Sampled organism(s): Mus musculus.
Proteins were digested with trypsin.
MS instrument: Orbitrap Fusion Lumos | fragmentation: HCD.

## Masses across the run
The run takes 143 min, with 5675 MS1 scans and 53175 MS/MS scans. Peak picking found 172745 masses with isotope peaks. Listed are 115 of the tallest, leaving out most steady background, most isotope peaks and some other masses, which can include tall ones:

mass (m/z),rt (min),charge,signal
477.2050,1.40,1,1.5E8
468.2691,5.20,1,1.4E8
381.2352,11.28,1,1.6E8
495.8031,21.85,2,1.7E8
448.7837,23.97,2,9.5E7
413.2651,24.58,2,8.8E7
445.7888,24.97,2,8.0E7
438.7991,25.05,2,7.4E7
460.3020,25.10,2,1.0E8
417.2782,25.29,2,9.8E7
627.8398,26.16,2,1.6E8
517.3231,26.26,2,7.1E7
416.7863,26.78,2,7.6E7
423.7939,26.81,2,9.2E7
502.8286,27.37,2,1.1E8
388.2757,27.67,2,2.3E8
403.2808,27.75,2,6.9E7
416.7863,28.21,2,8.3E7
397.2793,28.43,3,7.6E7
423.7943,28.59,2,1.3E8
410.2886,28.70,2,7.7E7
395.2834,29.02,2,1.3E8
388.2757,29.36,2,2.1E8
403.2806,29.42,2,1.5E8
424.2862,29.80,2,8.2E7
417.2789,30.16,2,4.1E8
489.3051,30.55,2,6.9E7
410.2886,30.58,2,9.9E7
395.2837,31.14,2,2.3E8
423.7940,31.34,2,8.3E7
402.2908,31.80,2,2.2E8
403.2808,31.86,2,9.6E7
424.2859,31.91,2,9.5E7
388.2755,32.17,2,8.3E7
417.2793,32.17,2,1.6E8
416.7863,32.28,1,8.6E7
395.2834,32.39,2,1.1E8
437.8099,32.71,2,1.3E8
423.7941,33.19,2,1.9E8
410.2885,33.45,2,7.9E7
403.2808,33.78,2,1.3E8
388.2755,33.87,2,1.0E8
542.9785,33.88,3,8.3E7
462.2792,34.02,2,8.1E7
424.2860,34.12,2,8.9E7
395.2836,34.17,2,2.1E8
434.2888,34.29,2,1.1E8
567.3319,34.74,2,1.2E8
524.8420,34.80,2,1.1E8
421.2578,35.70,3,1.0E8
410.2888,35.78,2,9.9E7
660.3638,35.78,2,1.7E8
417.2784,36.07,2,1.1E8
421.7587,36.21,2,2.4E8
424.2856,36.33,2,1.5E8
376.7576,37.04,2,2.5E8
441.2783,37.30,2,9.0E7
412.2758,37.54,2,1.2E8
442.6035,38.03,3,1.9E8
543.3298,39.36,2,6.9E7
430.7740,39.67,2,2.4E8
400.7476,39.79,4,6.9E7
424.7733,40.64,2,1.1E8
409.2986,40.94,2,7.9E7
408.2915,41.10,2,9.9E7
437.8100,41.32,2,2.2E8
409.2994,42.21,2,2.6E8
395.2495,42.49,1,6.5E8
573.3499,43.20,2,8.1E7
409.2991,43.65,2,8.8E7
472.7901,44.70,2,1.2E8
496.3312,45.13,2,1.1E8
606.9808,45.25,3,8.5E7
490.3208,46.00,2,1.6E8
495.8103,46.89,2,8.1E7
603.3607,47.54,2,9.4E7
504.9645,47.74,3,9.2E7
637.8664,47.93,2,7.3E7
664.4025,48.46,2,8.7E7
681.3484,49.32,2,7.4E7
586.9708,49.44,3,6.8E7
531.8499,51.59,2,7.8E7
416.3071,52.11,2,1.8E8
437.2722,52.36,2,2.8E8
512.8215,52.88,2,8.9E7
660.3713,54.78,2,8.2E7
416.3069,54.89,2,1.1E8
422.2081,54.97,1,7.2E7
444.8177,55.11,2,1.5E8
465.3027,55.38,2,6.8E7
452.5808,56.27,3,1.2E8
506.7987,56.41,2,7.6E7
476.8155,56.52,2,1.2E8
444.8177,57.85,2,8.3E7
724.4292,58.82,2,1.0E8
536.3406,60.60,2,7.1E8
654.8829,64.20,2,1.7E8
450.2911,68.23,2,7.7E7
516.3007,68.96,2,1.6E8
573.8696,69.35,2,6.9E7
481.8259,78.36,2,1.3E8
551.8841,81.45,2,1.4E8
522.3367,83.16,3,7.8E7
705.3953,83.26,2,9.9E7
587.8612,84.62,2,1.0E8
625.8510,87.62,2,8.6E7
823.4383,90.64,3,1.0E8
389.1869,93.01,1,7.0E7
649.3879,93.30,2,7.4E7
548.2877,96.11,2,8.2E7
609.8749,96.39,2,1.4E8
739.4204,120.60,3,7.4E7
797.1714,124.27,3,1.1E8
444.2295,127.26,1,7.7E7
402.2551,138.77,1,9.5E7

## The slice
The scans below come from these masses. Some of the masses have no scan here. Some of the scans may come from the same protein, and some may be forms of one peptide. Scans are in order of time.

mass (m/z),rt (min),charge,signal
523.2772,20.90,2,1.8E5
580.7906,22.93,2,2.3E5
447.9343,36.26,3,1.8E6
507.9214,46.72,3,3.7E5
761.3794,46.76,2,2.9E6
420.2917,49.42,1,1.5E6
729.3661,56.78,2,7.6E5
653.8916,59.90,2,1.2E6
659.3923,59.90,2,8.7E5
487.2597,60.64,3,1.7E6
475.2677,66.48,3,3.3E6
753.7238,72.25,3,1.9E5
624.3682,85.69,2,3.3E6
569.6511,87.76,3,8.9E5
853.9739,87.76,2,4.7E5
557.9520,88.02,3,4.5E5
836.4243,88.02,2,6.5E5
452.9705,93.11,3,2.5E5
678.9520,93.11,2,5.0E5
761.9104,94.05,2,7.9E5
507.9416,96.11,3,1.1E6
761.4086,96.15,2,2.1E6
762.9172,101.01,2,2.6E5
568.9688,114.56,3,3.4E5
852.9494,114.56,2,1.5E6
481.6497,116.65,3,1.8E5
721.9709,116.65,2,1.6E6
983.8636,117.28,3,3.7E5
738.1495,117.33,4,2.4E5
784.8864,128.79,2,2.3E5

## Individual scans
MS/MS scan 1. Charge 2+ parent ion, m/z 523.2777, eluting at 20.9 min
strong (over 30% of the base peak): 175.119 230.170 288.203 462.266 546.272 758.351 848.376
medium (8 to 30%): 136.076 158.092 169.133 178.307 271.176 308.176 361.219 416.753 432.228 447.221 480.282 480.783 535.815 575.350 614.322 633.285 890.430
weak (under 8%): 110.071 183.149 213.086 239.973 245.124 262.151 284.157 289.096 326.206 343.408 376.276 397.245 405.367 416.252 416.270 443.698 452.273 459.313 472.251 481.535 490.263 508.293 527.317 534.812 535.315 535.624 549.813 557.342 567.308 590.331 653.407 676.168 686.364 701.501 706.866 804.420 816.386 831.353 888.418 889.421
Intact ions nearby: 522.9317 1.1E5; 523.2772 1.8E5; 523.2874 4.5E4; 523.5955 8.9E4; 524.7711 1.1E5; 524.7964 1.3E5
Top hit: (+229.16)-SDNPDLR [90%]
Source protein: AP-2 complex subunit beta (Ap2b1, Q9DBG3) (or a close relative)
Ions assigned: y1-NH3 = 158.092; y1 = 175.119; tag ion = 230.170; y2-NH3 = 271.176; y2 = 288.203; b2 = 432.228; b3 = 546.272; y5 = 614.322; b5 = 758.351

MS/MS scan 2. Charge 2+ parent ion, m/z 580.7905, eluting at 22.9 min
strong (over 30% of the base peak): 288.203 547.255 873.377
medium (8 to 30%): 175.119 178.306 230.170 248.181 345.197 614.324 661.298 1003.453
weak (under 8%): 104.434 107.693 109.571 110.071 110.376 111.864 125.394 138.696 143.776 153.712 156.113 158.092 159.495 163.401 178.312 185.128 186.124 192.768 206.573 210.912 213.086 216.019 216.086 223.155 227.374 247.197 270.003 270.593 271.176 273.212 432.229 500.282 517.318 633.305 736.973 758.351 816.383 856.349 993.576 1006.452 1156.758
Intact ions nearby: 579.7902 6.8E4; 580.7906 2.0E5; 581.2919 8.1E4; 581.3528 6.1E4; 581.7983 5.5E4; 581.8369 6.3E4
Against scan 1, this peptide measures about 115.03 Da heavier. The peaks in common include that scan's y1, y2 and y5. Moved by the same mass: scan 1's b2 to 547.255 (b3 here), b3 to 661.298 (b4 here), b5 to 873.377 (b6 here).
Top hit: (+229.16)-DSDNPDLR [99%]
Source protein: AP-2 complex subunit beta (Ap2b1, Q9DBG3) (or a close relative)
Ions assigned: y1-NH3 = 158.092; y1 = 175.119; internal-PD = 213.086; tag ion = 230.170; y2-NH3 = 271.176; y2 = 288.203; b1 = 345.197; b2 = 432.229; y4 = 500.282; b3 = 547.255; y5 = 614.324; a4 = 633.305; b4 = 661.298; b5 = 758.351; y7 = 816.383; b6-NH3 = 856.349; b6 = 873.377

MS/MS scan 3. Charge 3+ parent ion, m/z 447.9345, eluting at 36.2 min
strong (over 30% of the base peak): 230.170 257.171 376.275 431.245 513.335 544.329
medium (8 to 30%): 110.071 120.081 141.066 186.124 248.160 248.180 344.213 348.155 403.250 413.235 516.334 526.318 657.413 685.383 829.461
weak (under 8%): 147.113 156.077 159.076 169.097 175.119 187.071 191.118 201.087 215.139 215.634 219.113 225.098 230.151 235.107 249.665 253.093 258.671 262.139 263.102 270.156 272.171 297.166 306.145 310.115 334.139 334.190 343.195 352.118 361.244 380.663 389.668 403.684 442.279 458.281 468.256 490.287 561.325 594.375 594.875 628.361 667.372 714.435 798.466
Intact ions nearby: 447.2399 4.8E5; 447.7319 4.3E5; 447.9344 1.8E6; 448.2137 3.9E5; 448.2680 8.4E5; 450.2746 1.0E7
Top hit: (+229.16)-NSIIGDHK(+229.16) [99%]
Source protein: Meprin A subunit beta (Mep1b, Q61847)
Ions assigned: imm(H) = 110.071; internal-DH-CO = 225.098; tag ion = 230.170; internal-DH = 253.093; y2++ = 257.171; internal-GDH = 310.115; y4-H2O++ = 334.190; y4++ = 343.195; b1 = 344.213; y1 = 376.275; a2 = 403.250; b2-H2O = 413.235; b2 = 431.245; y2 = 513.335; a3 = 516.334; b3-H2O = 526.318; b3 = 544.329; y3 = 628.361; b4 = 657.413; y4-H2O = 667.372; y4 = 685.383; b5 = 714.435; y5 = 798.466; b6 = 829.461

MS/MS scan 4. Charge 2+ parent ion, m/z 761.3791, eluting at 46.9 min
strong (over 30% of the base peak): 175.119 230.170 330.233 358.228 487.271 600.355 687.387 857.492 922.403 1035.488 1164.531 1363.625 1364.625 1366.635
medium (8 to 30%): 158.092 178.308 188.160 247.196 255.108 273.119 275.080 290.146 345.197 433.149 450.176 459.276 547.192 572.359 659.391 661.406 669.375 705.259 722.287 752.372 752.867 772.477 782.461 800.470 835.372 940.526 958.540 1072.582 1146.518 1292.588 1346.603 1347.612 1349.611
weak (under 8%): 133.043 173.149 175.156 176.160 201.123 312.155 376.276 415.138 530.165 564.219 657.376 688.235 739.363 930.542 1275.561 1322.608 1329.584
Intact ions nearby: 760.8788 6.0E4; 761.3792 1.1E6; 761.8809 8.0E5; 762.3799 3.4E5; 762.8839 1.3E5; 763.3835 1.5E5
Top hit: (+229.16)-QELSIGTNC(+57.02)DR [99%]
Source protein: Meprin A subunit beta (Mep1b, Q61847)
Ions assigned: imm(C(cam)) = 133.043; y1-NH3 = 158.092; y1 = 175.119; internal-LS = 201.123; tag ion = 230.170; y2-NH3 = 273.119; internal-NC(+57.02) = 275.080; y2 = 290.146; a1 = 330.233; b1 = 358.228; y3-NH3 = 433.149; y3 = 450.176; a2 = 459.276; b2 = 487.271; y4-NH3 = 547.192; y4 = 564.219; a3 = 572.359; b3 = 600.355; a4 = 659.391; b4-H2O = 669.375; b4 = 687.387; y6-NH3 = 705.259; y6 = 722.287; prec-H2O++ = 752.372; prec-NH3++ = 752.867; a5 = 772.477; b5-H2O = 782.461; b5 = 800.470; y7 = 835.372; b6 = 857.492; y8 = 922.403; a7 = 930.542; b7-H2O = 940.526; b7 = 958.540; y9 = 1035.488; b8 = 1072.582; y10-H2O = 1146.518; y10 = 1164.531

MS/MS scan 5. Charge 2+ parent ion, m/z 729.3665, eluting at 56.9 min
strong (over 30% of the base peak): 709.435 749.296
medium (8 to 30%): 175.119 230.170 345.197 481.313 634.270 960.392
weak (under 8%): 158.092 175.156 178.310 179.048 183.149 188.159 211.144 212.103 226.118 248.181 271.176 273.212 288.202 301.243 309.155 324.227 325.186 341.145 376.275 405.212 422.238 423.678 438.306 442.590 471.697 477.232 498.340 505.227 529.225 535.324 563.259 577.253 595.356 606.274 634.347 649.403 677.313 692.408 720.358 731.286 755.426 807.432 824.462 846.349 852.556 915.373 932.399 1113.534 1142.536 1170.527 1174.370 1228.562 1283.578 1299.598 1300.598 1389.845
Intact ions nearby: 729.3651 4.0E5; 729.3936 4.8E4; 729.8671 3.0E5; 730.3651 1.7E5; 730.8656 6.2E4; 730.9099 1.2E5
Top hit: (+229.16)-DC(+57.02)EDPNPLIR [99%]
Source protein: AP-2 complex subunit beta (Ap2b1, Q9DBG3) (or a close relative)
Ions assigned: y1-NH3 = 158.092; y1 = 175.119; internal-PL-CO = 183.149; internal-PL = 211.144; internal-PN = 212.103; tag ion = 230.170; y2-NH3 = 271.176; y2 = 288.202; internal-PNP = 309.155; internal-PLI = 324.227; internal-NPL = 325.186; b1 = 345.197; internal-PNPL = 422.238; a2 = 477.232; y4-NH3 = 481.313; y4 = 498.340; b2 = 505.227; internal-PNPLI = 535.324; y5-NH3 = 595.356; a3 = 606.274; b3 = 634.270; y6-NH3 = 692.408; y6 = 709.435; prec-H2O++ = 720.358; b4-H2O = 731.286; b4 = 749.296; y7-NH3 = 807.432; y7 = 824.462; b5 = 846.349; a6 = 932.399; b6 = 960.392; y9 = 1113.534; a8 = 1142.536; b8 = 1170.527

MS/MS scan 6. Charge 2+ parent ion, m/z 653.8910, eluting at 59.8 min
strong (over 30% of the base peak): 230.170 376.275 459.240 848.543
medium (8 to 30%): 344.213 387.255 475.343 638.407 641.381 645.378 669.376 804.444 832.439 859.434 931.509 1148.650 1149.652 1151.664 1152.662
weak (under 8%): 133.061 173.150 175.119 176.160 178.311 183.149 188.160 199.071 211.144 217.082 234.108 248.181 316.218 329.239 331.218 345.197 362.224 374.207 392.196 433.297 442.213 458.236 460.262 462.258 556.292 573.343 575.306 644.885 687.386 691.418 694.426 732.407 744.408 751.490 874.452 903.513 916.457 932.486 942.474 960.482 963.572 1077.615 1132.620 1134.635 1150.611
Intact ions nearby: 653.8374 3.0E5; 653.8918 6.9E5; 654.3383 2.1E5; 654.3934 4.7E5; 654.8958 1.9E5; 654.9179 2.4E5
Top hit: (+229.16)-NDPIYVK(+229.16) [99%]
Source protein: AP-2 complex subunit beta (Ap2b1, Q9DBG3) (or a close relative)
Ions assigned: internal-PI-CO = 183.149; internal-PI = 211.144; tag ion = 230.170; a1 = 316.218; b1 = 344.213; internal-PIY = 374.207; y1 = 376.275; b2-NH3 = 442.213; b2 = 459.240; y2 = 475.343; b3 = 556.292; y3 = 638.407; a4 = 641.381; prec-H2O++ = 644.885; prec-NH3++ = 645.378; b4 = 669.376; y4 = 751.490; a5 = 804.444; b5 = 832.439; y5 = 848.543; a6 = 903.513; b6 = 931.509; y6 = 963.572

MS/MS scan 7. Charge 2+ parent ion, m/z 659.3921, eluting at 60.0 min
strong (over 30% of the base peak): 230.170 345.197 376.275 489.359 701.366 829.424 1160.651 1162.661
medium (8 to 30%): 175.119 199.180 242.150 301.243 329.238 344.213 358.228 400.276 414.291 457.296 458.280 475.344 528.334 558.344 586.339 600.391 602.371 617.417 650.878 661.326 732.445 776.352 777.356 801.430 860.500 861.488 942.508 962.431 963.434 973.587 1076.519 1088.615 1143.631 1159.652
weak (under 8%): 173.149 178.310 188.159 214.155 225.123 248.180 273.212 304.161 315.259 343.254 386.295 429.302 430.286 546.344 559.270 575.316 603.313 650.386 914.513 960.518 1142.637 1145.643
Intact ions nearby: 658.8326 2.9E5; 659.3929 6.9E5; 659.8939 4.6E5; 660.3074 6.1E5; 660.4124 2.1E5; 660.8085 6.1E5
Top hit: (+229.16)-DLQDQLK(+229.16) [98%]
Source protein: Golgi membrane protein 1 (Golm1, Q91XA2) (or a close relative)
Ions assigned: tag ion = 230.170; b1 = 345.197; y1 = 376.275; a2 = 430.286; b2 = 458.280; y2 = 489.359; a3 = 558.344; b3 = 586.339; y3-NH3 = 600.391; y3 = 617.417; prec-H2O++ = 650.386; prec-NH3++ = 650.878; b4 = 701.366; y4 = 732.445; a5 = 801.430; b5 = 829.424; y5 = 860.500; a6 = 914.513; b6 = 942.508; y6 = 973.587

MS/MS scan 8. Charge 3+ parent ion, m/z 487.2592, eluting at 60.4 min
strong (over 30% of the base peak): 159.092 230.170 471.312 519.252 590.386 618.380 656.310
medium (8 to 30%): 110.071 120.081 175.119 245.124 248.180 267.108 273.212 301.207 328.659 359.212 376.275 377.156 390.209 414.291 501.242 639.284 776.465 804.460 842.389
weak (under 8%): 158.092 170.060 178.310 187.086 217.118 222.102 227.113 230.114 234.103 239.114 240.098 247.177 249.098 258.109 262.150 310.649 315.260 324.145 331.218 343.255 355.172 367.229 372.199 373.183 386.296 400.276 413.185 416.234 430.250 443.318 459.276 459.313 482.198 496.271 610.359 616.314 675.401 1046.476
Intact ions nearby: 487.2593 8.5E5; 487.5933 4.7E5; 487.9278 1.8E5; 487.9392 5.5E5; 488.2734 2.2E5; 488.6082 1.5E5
Top hit: (+229.16)-ALGFWHEQSR [99%]
Source protein: Meprin A subunit beta (Mep1b, Q61847)
Ions assigned: imm(H) = 110.071; imm(F) = 120.081; y1-NH3 = 158.092; imm(W) = 159.092; y1 = 175.119; internal-EQ-CO = 230.114; tag ion = 230.170; internal-HE-CO = 239.114; internal-EQ-H2O = 240.098; y2-NH3 = 245.124; internal-HE-H2O = 249.098; internal-EQ = 258.109; y2 = 262.150; internal-HE = 267.108; a1 = 273.212; b1 = 301.207; internal-WH = 324.145; y5++ = 328.659; y3-H2O = 372.199; y3-NH3 = 373.183; a2 = 386.296; y3 = 390.209; y6-NH3++ = 413.185; b2 = 414.291; a3 = 443.318; b3 = 471.312; internal-HEQS = 482.198; y4-H2O = 501.242; y4 = 519.252; a4 = 590.386; b4 = 618.380; y5-NH3 = 639.284; y5 = 656.310; a5 = 776.465; b5 = 804.460; y6 = 842.389; y8 = 1046.476

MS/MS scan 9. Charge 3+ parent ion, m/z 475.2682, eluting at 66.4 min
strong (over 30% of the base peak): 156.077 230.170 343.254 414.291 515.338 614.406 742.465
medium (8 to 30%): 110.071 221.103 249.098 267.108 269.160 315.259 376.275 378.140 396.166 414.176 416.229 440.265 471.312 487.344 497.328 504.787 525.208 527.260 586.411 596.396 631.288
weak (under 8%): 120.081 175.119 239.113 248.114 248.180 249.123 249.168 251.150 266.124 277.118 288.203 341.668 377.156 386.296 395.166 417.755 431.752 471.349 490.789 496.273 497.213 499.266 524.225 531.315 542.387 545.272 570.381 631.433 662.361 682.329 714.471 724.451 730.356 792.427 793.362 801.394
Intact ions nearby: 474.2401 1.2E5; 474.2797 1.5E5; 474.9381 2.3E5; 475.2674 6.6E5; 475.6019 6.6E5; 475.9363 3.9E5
Top hit: (+229.16)-IATVQHEFLH [99%]
Source protein: Meprin A subunit beta (Mep1b, Q61847)
Ions assigned: imm(H) = 110.071; imm(F) = 120.081; y1 = 156.077; tag ion = 230.170; internal-HE-CO = 239.113; internal-HE-H2O = 249.098; internal-EF-CO = 249.123; y2-H2O = 251.150; internal-QH = 266.124; internal-HE = 267.108; y2 = 269.160; internal-EF = 277.118; a1 = 315.259; y5++ = 341.668; b1 = 343.254; internal-QHE-H2O = 377.156; a2 = 386.296; internal-QHE = 395.166; internal-HEF-H2O = 396.166; internal-HEF = 414.176; b2 = 414.291; y3 = 416.229; b6-NH3++ = 431.752; b6++ = 440.265; a3 = 487.344; b7-NH3++ = 496.273; b3-H2O = 497.328; b7++ = 504.787; b3 = 515.338; y4-H2O = 527.260; y4 = 545.272; a4 = 586.411; b4-H2O = 596.396; b4 = 614.406; y5 = 682.329; a5 = 714.471; b5-H2O = 724.451; b5 = 742.465; y6-NH3 = 793.362

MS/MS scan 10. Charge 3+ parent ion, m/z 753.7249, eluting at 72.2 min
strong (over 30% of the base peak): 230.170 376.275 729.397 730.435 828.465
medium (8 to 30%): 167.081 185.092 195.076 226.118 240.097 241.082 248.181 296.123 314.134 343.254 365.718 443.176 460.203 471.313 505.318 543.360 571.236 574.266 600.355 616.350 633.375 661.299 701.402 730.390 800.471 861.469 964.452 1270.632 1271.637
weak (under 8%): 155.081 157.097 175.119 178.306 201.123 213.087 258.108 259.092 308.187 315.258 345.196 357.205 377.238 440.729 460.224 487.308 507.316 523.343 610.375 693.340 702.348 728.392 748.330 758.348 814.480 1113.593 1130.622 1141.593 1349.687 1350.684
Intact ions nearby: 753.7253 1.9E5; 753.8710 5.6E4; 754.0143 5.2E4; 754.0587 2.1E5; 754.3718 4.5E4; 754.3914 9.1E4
Top hit: (+229.16)-LQEEVPSEEQMPQEK(+229.16) [99%]
Source protein: Golgi membrane protein 1 (Golm1, Q91XA2)
Ions assigned: internal-PS-CO = 157.097; internal-PS-H2O = 167.081; internal-PS = 185.092; internal-PQ = 226.118; tag ion = 230.170; internal-QE-H2O = 240.097; internal-EE-H2O = 241.082; internal-QE = 258.108; internal-EE = 259.092; internal-PSE-H2O = 296.123; y3-H2O++ = 308.187; internal-PSE = 314.134; a1 = 315.258; b1 = 343.254; y4-NH3++ = 357.205; y4++ = 365.718; y1 = 376.275; internal-PSEE = 443.176; b2 = 471.313; y2-H2O = 487.308; y2 = 505.318; internal-PSEEQ = 571.236; b3 = 600.355; y3-NH3 = 616.350; y3 = 633.375; a4 = 701.402; b4 = 729.397; y4 = 730.435; a5 = 800.471; b5 = 828.465; y5 = 861.469; a8 = 1113.593; b8 = 1141.593; b9 = 1270.632; b9 isotope = 1271.637

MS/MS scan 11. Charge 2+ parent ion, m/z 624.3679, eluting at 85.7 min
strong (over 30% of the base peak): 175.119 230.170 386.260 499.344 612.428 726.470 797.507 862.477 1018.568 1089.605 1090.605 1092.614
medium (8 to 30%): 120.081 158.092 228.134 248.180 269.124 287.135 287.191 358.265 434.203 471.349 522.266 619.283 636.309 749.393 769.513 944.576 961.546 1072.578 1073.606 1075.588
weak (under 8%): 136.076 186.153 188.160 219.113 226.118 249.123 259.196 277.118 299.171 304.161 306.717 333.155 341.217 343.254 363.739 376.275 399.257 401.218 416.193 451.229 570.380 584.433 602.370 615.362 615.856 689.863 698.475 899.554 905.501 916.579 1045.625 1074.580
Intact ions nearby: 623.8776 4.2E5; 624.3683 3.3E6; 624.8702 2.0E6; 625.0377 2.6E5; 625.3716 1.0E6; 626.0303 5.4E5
Top hit: (+229.16)-GVILNAFER [99%]
Source protein: Meprin A subunit beta (Mep1b, Q61847)
Ions assigned: imm(F) = 120.081; y1-NH3 = 158.092; y1 = 175.119; internal-AF = 219.113; internal-LN = 228.134; tag ion = 230.170; internal-FE-CO = 249.123; a1 = 259.196; internal-FE = 277.118; y2-NH3 = 287.135; b1 = 287.191; internal-LNA = 299.171; y2 = 304.161; internal-NAF = 333.155; internal-ILN = 341.217; a2 = 358.265; b2 = 386.260; y3-NH3 = 434.203; y3 = 451.229; a3 = 471.349; b3 = 499.344; y4 = 522.266; a4 = 584.433; b4 = 612.428; prec-H2O++ = 615.362; prec-NH3++ = 615.856; y5-NH3 = 619.283; y5 = 636.309; a5 = 698.475; b5 = 726.470; y6 = 749.393; a6 = 769.513; b6 = 797.507; y7 = 862.477; a7 = 916.579; b7 = 944.576; y8 = 961.546

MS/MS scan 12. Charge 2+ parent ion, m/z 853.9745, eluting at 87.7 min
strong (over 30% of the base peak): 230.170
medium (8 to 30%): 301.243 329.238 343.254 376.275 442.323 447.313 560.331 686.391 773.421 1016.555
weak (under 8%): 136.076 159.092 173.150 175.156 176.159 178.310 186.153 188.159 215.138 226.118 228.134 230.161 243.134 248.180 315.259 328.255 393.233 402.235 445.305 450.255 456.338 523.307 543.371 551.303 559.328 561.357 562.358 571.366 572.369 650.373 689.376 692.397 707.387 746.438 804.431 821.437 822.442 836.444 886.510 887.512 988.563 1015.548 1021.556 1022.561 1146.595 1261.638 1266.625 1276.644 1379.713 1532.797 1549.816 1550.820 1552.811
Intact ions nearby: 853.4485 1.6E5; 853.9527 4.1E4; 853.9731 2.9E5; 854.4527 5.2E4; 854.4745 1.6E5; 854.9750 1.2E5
Top hit: (+229.16)-VLEDSLEMNAK(+229.16) [99%]
Source protein: Meprin A subunit beta (Mep1b, Q61847)
Ions assigned: tag ion = 230.170; a1 = 301.243; b1 = 329.238; y1 = 376.275; b2 = 442.323; y2 = 447.313; a3 = 543.371; y3 = 561.357; b3 = 571.366; b4 = 686.391; y4 = 692.397; b5 = 773.421; y5 = 821.437; b6 = 886.510; b7 = 1015.548; y7 = 1021.556; y7 isotope = 1022.561; b8 = 1146.595

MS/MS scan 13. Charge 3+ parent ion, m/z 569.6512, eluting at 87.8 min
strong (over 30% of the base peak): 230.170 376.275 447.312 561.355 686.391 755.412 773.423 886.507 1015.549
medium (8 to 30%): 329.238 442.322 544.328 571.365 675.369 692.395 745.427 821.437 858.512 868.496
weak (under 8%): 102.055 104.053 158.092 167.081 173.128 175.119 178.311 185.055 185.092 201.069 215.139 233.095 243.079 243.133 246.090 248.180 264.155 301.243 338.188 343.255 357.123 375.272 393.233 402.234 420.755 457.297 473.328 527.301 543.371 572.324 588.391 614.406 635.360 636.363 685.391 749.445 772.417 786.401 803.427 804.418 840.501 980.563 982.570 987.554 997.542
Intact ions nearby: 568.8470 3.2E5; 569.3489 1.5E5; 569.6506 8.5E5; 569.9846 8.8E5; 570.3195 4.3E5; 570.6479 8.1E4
The same neutral mass as scan 12, in a different charge state and at about the same time. The peaks in common include that scan's b5, b6, b7, y1, y2, y3, y4 and y5.
Top hit: (+229.16)-VLEDSLEMNAK(+229.16) [99%]
Source protein: Meprin A subunit beta (Mep1b, Q61847)
Ions assigned: imm(E) = 102.055; imm(M) = 104.053; internal-LE-CO = 215.139; tag ion = 230.170; internal-LE = 243.133; internal-MN = 246.090; a1 = 301.243; b1 = 329.238; y4-NH3++ = 338.188; y1 = 376.275; b2 = 442.322; y2 = 447.312; a3 = 543.371; y3-NH3 = 544.328; y3 = 561.355; b3 = 571.365; y4-NH3 = 675.369; b4 = 686.391; y4 = 692.395; a5 = 745.427; b5-H2O = 755.412; b5 = 773.423; y5-H2O = 803.427; y5-NH3 = 804.418; y5 = 821.437; a6 = 858.512; b6-H2O = 868.496; b6 = 886.507; a7 = 987.554; b7-H2O = 997.542; b7 = 1015.549

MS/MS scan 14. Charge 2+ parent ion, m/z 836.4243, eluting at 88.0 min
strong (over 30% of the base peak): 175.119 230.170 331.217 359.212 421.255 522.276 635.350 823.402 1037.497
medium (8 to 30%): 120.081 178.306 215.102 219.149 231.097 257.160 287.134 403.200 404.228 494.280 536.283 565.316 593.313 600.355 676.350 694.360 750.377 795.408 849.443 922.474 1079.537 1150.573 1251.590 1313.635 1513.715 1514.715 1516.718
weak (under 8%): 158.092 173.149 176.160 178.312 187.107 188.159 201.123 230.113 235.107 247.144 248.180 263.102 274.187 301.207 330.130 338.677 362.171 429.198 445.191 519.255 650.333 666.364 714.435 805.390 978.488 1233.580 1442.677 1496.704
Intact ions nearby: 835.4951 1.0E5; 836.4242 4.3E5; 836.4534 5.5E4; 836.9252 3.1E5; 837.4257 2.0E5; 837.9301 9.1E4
Top hit: (+229.16)-EYATEVDVDFVR [99%]
Source protein: AP-2 complex subunit beta (Ap2b1, Q9DBG3) (or a close relative)
Ions assigned: imm(F) = 120.081; y1-NH3 = 158.092; y1 = 175.119; internal-VD-CO = 187.107; internal-VD = 215.102; internal-FV-CO = 219.149; tag ion = 230.170; internal-TE = 231.097; internal-YA = 235.107; internal-FV = 247.144; y2-NH3 = 257.160; internal-DF = 263.102; y2 = 274.187; internal-DVD = 330.130; a1 = 331.217; b1 = 359.212; internal-VDF = 362.171; y3-NH3 = 404.228; y3 = 421.255; internal-VDVD = 429.198; internal-TEVD = 445.191; a2 = 494.280; y4-NH3 = 519.255; b2 = 522.276; y4 = 536.283; a3 = 565.316; b3 = 593.313; y5 = 635.350; a4 = 666.364; b4-H2O = 676.350; b4 = 694.360; y6 = 750.377; a5 = 795.408; b5-H2O = 805.390; b5 = 823.402; y7 = 849.443; b6 = 922.474; y8 = 978.488; b7 = 1037.497; y9 = 1079.537; y10 = 1150.573; b9-H2O = 1233.580; b9 = 1251.590; y11 = 1313.635

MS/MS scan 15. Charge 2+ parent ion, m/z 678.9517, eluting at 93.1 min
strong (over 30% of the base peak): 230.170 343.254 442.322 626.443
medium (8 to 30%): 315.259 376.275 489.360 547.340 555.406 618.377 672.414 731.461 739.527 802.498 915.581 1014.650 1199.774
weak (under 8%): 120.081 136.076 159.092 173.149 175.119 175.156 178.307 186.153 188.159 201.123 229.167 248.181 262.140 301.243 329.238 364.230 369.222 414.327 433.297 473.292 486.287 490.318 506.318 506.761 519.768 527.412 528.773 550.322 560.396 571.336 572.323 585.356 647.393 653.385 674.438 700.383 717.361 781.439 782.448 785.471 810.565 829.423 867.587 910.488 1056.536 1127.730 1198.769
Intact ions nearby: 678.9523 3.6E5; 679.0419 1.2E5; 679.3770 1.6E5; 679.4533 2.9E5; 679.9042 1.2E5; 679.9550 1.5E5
Top hit: (+229.16)-VLIANGALK(+229.16) [98%]
Source protein: ATP-binding cassette sub-family A member 6 (Abca6, Q8K441)
Ions assigned: tag ion = 230.170; a1 = 301.243; b1 = 329.238; y1 = 376.275; a2 = 414.327; b2 = 442.322; y2 = 489.360; y8-NH3++ = 506.318; a3 = 527.412; b3 = 555.406; y3 = 560.396; b4 = 626.443; y5 = 731.461; y6-NH3 = 785.471; y6 = 802.498; y7 = 915.581

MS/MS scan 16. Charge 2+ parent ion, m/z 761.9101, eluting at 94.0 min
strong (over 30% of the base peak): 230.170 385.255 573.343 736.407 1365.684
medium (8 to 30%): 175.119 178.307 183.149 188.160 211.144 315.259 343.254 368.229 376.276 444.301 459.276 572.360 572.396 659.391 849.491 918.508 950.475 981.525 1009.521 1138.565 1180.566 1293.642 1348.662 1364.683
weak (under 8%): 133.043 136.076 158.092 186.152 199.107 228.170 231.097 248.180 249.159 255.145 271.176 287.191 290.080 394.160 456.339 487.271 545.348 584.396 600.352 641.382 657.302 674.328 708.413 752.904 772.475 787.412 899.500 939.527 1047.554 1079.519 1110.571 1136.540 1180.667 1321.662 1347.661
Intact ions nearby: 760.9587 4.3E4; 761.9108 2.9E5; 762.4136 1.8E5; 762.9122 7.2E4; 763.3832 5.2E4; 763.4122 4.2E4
Top hit: (+229.16)-ITEYLC(+57.02)EPLR [99%]
Source protein: AP-2 complex subunit beta (Ap2b1, Q9DBG3) (or a close relative)
Ions assigned: imm(C(cam)) = 133.043; imm(Y) = 136.076; y1-NH3 = 158.092; y1 = 175.119; internal-PL-CO = 183.149; internal-PL = 211.144; tag ion = 230.170; internal-TE = 231.097; y2-NH3 = 271.176; internal-C(+57.02)E = 290.080; a1 = 315.259; b1 = 343.254; y3-NH3 = 368.229; y3 = 385.255; internal-TEY = 394.160; b2 = 444.301; a3 = 545.348; b3 = 573.343; y5-NH3 = 657.302; y5 = 674.328; a4 = 708.413; b4 = 736.407; prec-H2O++ = 752.904; y6 = 787.412; b5 = 849.491; y7 = 950.475; a6 = 981.525; b6 = 1009.521; y8 = 1079.519; a7 = 1110.571; b7 = 1138.565; y9 = 1180.566

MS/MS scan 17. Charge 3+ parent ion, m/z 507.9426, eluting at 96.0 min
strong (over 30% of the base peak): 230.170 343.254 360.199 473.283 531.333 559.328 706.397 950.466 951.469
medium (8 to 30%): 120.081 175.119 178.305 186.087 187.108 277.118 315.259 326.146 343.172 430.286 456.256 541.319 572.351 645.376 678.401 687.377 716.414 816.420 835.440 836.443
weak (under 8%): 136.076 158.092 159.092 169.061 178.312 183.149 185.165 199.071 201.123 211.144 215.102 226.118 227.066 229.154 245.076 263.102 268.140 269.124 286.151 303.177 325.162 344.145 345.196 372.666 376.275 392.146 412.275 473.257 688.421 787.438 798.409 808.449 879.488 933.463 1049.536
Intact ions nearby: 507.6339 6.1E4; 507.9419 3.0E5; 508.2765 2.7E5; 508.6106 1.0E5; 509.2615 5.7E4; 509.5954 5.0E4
Top hit: (+229.16)-ISEFEDVIGQR [99%]
Source protein: Meprin A subunit beta (Mep1b, Q61847)
Ions assigned: imm(F) = 120.081; y1-NH3 = 158.092; y1 = 175.119; internal-GQ = 186.087; internal-DV-CO = 187.108; internal-DV = 215.102; internal-ED-H2O = 227.066; tag ion = 230.170; internal-ED = 245.076; internal-EF = 277.118; y2-NH3 = 286.151; y2 = 303.177; a1 = 315.259; y3-NH3 = 343.172; b1 = 343.254; internal-EDV = 344.145; y3 = 360.199; internal-FED = 392.146; b2-H2O = 412.275; b2 = 430.286; y4-NH3 = 456.256; y4 = 473.283; a3 = 531.333; b3-H2O = 541.319; b3 = 559.328; y5 = 572.351; a4 = 678.401; y6 = 687.377; b4 = 706.397; y7-H2O = 798.409; y7 = 816.420; b5 = 835.440; b5 isotope = 836.443; b6 = 950.466; b6 isotope = 951.469; b7 = 1049.536

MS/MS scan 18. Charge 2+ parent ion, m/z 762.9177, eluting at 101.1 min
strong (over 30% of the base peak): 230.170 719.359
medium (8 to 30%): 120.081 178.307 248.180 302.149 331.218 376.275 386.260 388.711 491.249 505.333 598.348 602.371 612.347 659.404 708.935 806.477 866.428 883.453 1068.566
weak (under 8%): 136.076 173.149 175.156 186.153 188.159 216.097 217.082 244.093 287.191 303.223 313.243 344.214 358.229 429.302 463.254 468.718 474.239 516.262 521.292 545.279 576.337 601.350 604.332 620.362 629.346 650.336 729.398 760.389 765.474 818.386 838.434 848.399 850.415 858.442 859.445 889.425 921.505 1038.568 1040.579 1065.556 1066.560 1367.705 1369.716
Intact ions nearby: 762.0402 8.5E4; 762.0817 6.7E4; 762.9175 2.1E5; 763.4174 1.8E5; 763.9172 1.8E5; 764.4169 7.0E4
Top hit: (+229.16)-TC(+57.02)IDFK(+229.16)PW [98%]
Source protein: Meprin A subunit beta (Mep1b, Q61847)
Ions assigned: imm(F) = 120.081; tag ion = 230.170; y2 = 302.149; a1 = 303.223; b1 = 331.218; a2 = 463.254; b2 = 491.249; a3 = 576.337; b3 = 604.332; b6++ = 612.347; internal-DFK(+229.16) = 620.362; y3 = 659.404; b4 = 719.359; y4 = 806.477; a5 = 838.434; b5 = 866.428; y5 = 921.505

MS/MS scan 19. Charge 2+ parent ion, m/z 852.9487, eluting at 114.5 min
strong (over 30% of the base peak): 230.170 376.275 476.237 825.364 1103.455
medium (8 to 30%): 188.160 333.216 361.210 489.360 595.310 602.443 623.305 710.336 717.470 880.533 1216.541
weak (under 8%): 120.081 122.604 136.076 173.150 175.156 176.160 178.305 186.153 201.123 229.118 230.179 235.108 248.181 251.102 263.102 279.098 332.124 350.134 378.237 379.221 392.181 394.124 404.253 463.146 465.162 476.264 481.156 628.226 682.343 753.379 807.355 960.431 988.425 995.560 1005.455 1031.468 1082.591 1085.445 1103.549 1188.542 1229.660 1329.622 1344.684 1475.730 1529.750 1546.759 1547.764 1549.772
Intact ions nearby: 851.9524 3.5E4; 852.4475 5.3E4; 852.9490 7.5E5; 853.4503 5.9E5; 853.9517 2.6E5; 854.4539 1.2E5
Top hit: (+229.16)-MDFSDYDLLK(+229.16) [99%]
Source protein: Meprin A subunit beta (Mep1b, Q61847)
Ions assigned: imm(F) = 120.081; imm(Y) = 136.076; internal-DL-CO = 201.123; internal-DL = 229.118; tag ion = 230.170; internal-FS = 235.108; internal-DY-CO = 251.102; internal-DF = 263.102; internal-DY = 279.098; internal-DFS-H2O = 332.124; a1 = 333.216; internal-DFS = 350.134; b1 = 361.210; y1 = 376.275; internal-YDL = 392.181; internal-DYD = 394.124; internal-DFSD = 465.162; b2 = 476.237; internal-SDYD = 481.156; y2 = 489.360; a3 = 595.310; y3 = 602.443; b3 = 623.305; a4 = 682.343; b4 = 710.336; y4 = 717.470; b5-H2O = 807.355; b5 = 825.364; y5 = 880.533; a6 = 960.431; b6 = 988.425; y6 = 995.560; y7 = 1082.591; b7-H2O = 1085.445; b7 = 1103.455; a8 = 1188.542; b8 = 1216.541; y8 = 1229.660; b9 = 1329.622; y9 = 1344.684

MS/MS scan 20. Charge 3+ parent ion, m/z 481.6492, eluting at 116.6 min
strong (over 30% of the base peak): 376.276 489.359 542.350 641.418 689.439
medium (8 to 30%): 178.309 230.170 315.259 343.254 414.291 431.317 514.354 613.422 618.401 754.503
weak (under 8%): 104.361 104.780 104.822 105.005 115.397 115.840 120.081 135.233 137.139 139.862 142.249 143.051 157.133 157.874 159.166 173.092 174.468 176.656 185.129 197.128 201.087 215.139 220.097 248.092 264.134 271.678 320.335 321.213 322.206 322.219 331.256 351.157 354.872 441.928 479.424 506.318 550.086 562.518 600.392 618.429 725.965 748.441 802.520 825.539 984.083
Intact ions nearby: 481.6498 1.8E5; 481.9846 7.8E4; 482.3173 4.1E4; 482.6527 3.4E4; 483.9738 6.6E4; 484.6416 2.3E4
Top hit: (+229.16)-IAQVLAELK(+229.16) [99%]
Source protein: AP-2 complex subunit beta (Ap2b1, Q9DBG3) (or a close relative)
Ions assigned: internal-LA-CO = 157.133; internal-AE-CO = 173.092; internal-LA = 185.129; internal-AE = 201.087; tag ion = 230.170; a1 = 315.259; b1 = 343.254; y1 = 376.276; b2 = 414.291; y2 = 489.359; y7-H2O++ = 506.318; a3 = 514.354; b3 = 542.350; y3-H2O = 600.392; a4 = 613.422; y3 = 618.401; b4 = 641.418; y4 = 689.439; b5 = 754.503; y5 = 802.520; b6 = 825.539

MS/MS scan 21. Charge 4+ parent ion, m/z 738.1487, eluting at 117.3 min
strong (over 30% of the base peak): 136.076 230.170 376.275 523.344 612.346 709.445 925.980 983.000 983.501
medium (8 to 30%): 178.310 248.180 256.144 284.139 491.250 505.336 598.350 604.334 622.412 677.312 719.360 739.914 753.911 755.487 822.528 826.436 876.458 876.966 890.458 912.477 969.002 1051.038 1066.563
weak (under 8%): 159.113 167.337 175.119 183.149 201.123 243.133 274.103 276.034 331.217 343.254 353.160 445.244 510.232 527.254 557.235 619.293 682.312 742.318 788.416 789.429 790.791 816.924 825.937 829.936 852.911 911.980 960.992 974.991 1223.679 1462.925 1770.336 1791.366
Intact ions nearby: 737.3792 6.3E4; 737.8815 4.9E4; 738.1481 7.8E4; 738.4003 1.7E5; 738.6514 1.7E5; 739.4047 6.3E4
Relative to scan 18, this peptide measures about 1424.74 Da heavier. Recurring here: that scan's b1, b2, b3, b4 and b6++.
Top hit: (+229.16)-TC(+57.02)IDFK(+229.16)PWSGEANYISVFK(+229.16) [99%]
Source protein: Meprin A subunit beta (Mep1b, Q61847)
Ions assigned: imm(Y) = 136.076; internal-IS = 201.123; tag ion = 230.170; internal-PW-CO = 256.144; internal-SGE = 274.103; internal-PW = 284.139; b1 = 331.217; y1 = 376.275; b2 = 491.250; y2-H2O = 505.336; y2 = 523.344; internal-PWSGE = 557.235; b3 = 604.334; b6++ = 612.346; y3 = 622.412; y4 = 709.445; b4 = 719.360; b8++ = 753.911; b9-H2O++ = 788.416; y5 = 822.528; b10++ = 825.937; b10++ isotope = 826.436; b11++ = 890.458; b12++ = 925.980; b13++ = 983.000; b13++ isotope = 983.501; b6 = 1223.679

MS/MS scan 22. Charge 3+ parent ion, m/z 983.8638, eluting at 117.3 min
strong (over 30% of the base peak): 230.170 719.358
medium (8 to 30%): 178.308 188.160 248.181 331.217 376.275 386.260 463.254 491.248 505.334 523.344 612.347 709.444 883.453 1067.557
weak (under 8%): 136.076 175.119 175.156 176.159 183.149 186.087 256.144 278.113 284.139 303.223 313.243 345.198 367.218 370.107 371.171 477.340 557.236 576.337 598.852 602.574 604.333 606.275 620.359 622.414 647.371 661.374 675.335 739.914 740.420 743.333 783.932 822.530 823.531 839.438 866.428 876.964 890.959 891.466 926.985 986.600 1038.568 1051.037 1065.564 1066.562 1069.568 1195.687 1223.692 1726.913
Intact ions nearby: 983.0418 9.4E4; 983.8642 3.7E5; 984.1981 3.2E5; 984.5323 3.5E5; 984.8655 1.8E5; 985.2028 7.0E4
The same neutral mass as scan 21, at another charge and at about the same time. Shared peaks include scan 21's b4, b6, b6++, y1, y2, y3, y4 and y5.
Top hit: (+229.16)-TC(+57.02)IDFK(+229.16)PWSGEANYISVFK(+229.16) [99%]
Source protein: Meprin A subunit beta (Mep1b, Q61847)
Ions assigned: imm(Y) = 136.076; tag ion = 230.170; a1 = 303.223; b1 = 331.217; internal-PWS = 371.171; y1 = 376.275; a2 = 463.254; b2 = 491.248; y2-H2O = 505.334; y2 = 523.344; internal-PWSGE = 557.236; a3 = 576.337; b3 = 604.333; b6++ = 612.347; internal-DFK(+229.16) = 620.359; y3 = 622.414; y4 = 709.444; b4 = 719.358; y5 = 822.530; b5 = 866.428; a6 = 1195.687; b6 = 1223.692; y13 = 1726.913

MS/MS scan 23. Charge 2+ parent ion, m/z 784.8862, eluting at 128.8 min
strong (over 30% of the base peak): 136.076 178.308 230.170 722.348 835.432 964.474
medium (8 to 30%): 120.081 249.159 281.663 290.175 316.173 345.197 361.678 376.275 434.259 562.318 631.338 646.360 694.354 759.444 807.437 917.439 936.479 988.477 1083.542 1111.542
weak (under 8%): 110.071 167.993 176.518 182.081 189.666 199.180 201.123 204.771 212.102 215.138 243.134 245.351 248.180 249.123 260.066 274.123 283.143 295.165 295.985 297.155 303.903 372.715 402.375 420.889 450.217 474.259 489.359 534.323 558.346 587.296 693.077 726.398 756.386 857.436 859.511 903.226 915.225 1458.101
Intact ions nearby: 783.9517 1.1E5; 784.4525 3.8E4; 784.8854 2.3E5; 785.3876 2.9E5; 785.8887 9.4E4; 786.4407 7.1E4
Top hit: (+229.16)-GFQC(+57.02)LEFYLY [99%]
Source protein: Meprin A subunit beta (Mep1b, Q61847)
Ions assigned: imm(F) = 120.081; imm(Y) = 136.076; y1 = 182.081; internal-LE-CO = 215.138; tag ion = 230.170; internal-LE = 243.134; internal-C(+57.02)L = 274.123; y2 = 295.165; b2 = 434.259; a3 = 534.323; b3 = 562.318; a4 = 694.354; b4 = 722.348; a5 = 807.437; b5 = 835.432; a6 = 936.479; b6 = 964.474; a7 = 1083.542; b7 = 1111.542

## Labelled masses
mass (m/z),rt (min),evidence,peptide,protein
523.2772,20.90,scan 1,(+229.16)-SDNPDLR,Ap2b1 (or a close relative)
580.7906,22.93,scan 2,(+229.16)-DSDNPDLR,Ap2b1 (or a close relative)
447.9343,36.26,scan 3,(+229.16)-NSIIGDHK(+229.16),Mep1b
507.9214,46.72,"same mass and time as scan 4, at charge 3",(+229.16)-QELSIGTNC(+57.02)DR,Mep1b
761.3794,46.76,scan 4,(+229.16)-QELSIGTNC(+57.02)DR,Mep1b
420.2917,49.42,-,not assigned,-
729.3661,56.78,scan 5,(+229.16)-DC(+57.02)EDPNPLIR,Ap2b1 (or a close relative)
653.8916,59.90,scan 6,(+229.16)-NDPIYVK(+229.16),Ap2b1 (or a close relative)
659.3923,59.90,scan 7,(+229.16)-DLQDQLK(+229.16),Golm1 (or a close relative)
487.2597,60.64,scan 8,(+229.16)-ALGFWHEQSR,Mep1b
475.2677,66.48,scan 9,(+229.16)-IATVQHEFLH,Mep1b
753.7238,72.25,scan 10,(+229.16)-LQEEVPSEEQMPQEK(+229.16),Golm1
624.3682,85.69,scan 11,(+229.16)-GVILNAFER,Mep1b
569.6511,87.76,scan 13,(+229.16)-VLEDSLEMNAK(+229.16),Mep1b
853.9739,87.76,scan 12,(+229.16)-VLEDSLEMNAK(+229.16),Mep1b
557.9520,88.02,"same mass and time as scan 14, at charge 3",(+229.16)-EYATEVDVDFVR,Ap2b1 (or a close relative)
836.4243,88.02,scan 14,(+229.16)-EYATEVDVDFVR,Ap2b1 (or a close relative)
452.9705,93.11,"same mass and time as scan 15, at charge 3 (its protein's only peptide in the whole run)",(+229.16)-VLIANGALK(+229.16),Abca6 (rests on one peptide)
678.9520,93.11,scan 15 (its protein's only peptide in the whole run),(+229.16)-VLIANGALK(+229.16),Abca6 (rests on one peptide)
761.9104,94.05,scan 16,(+229.16)-ITEYLC(+57.02)EPLR,Ap2b1 (or a close relative)
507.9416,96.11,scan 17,(+229.16)-ISEFEDVIGQR,Mep1b
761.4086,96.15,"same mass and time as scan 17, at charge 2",(+229.16)-ISEFEDVIGQR,Mep1b
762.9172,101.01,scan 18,(+229.16)-TC(+57.02)IDFK(+229.16)PW,Mep1b
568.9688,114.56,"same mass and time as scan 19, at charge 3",(+229.16)-MDFSDYDLLK(+229.16),Mep1b
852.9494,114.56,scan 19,(+229.16)-MDFSDYDLLK(+229.16),Mep1b
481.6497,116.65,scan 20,(+229.16)-IAQVLAELK(+229.16),Ap2b1 (or a close relative)
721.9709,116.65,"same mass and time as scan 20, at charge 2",(+229.16)-IAQVLAELK(+229.16),Ap2b1 (or a close relative)
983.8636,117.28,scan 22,(+229.16)-TC(+57.02)IDFK(+229.16)PWSGEANYISVFK(+229.16),Mep1b
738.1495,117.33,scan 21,(+229.16)-TC(+57.02)IDFK(+229.16)PWSGEANYISVFK(+229.16),Mep1b
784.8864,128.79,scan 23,(+229.16)-GFQC(+57.02)LEFYLY,Mep1b

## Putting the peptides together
- Scans 1, 2, 5, 6, 14, 16 and 20: 7 peptides of AP-2 complex subunit beta (Ap2b1, Q9DBG3). These scans cover residues 94-103, 118-127, 329-335, 351-371 and 513-520 of its 937 residues. Each could also come from a close relative.
- Scans 3, 4, 8, 9, 11, 12, 13, 17, 18, 19, 21, 22 and 23: 11 peptides of Meprin A subunit beta (Mep1b, Q61847). These scans cover residues 63-70, 79-98, 103-121, 137-167, 229-249 and 338-347 of its 704 residues.
- Scans 7 and 10: 2 peptides of Golgi membrane protein 1 (Golm1, Q91XA2). These scans cover residues 119-125 and 207-221 of its 393 residues. 1 of the peptides could also come from a close relative.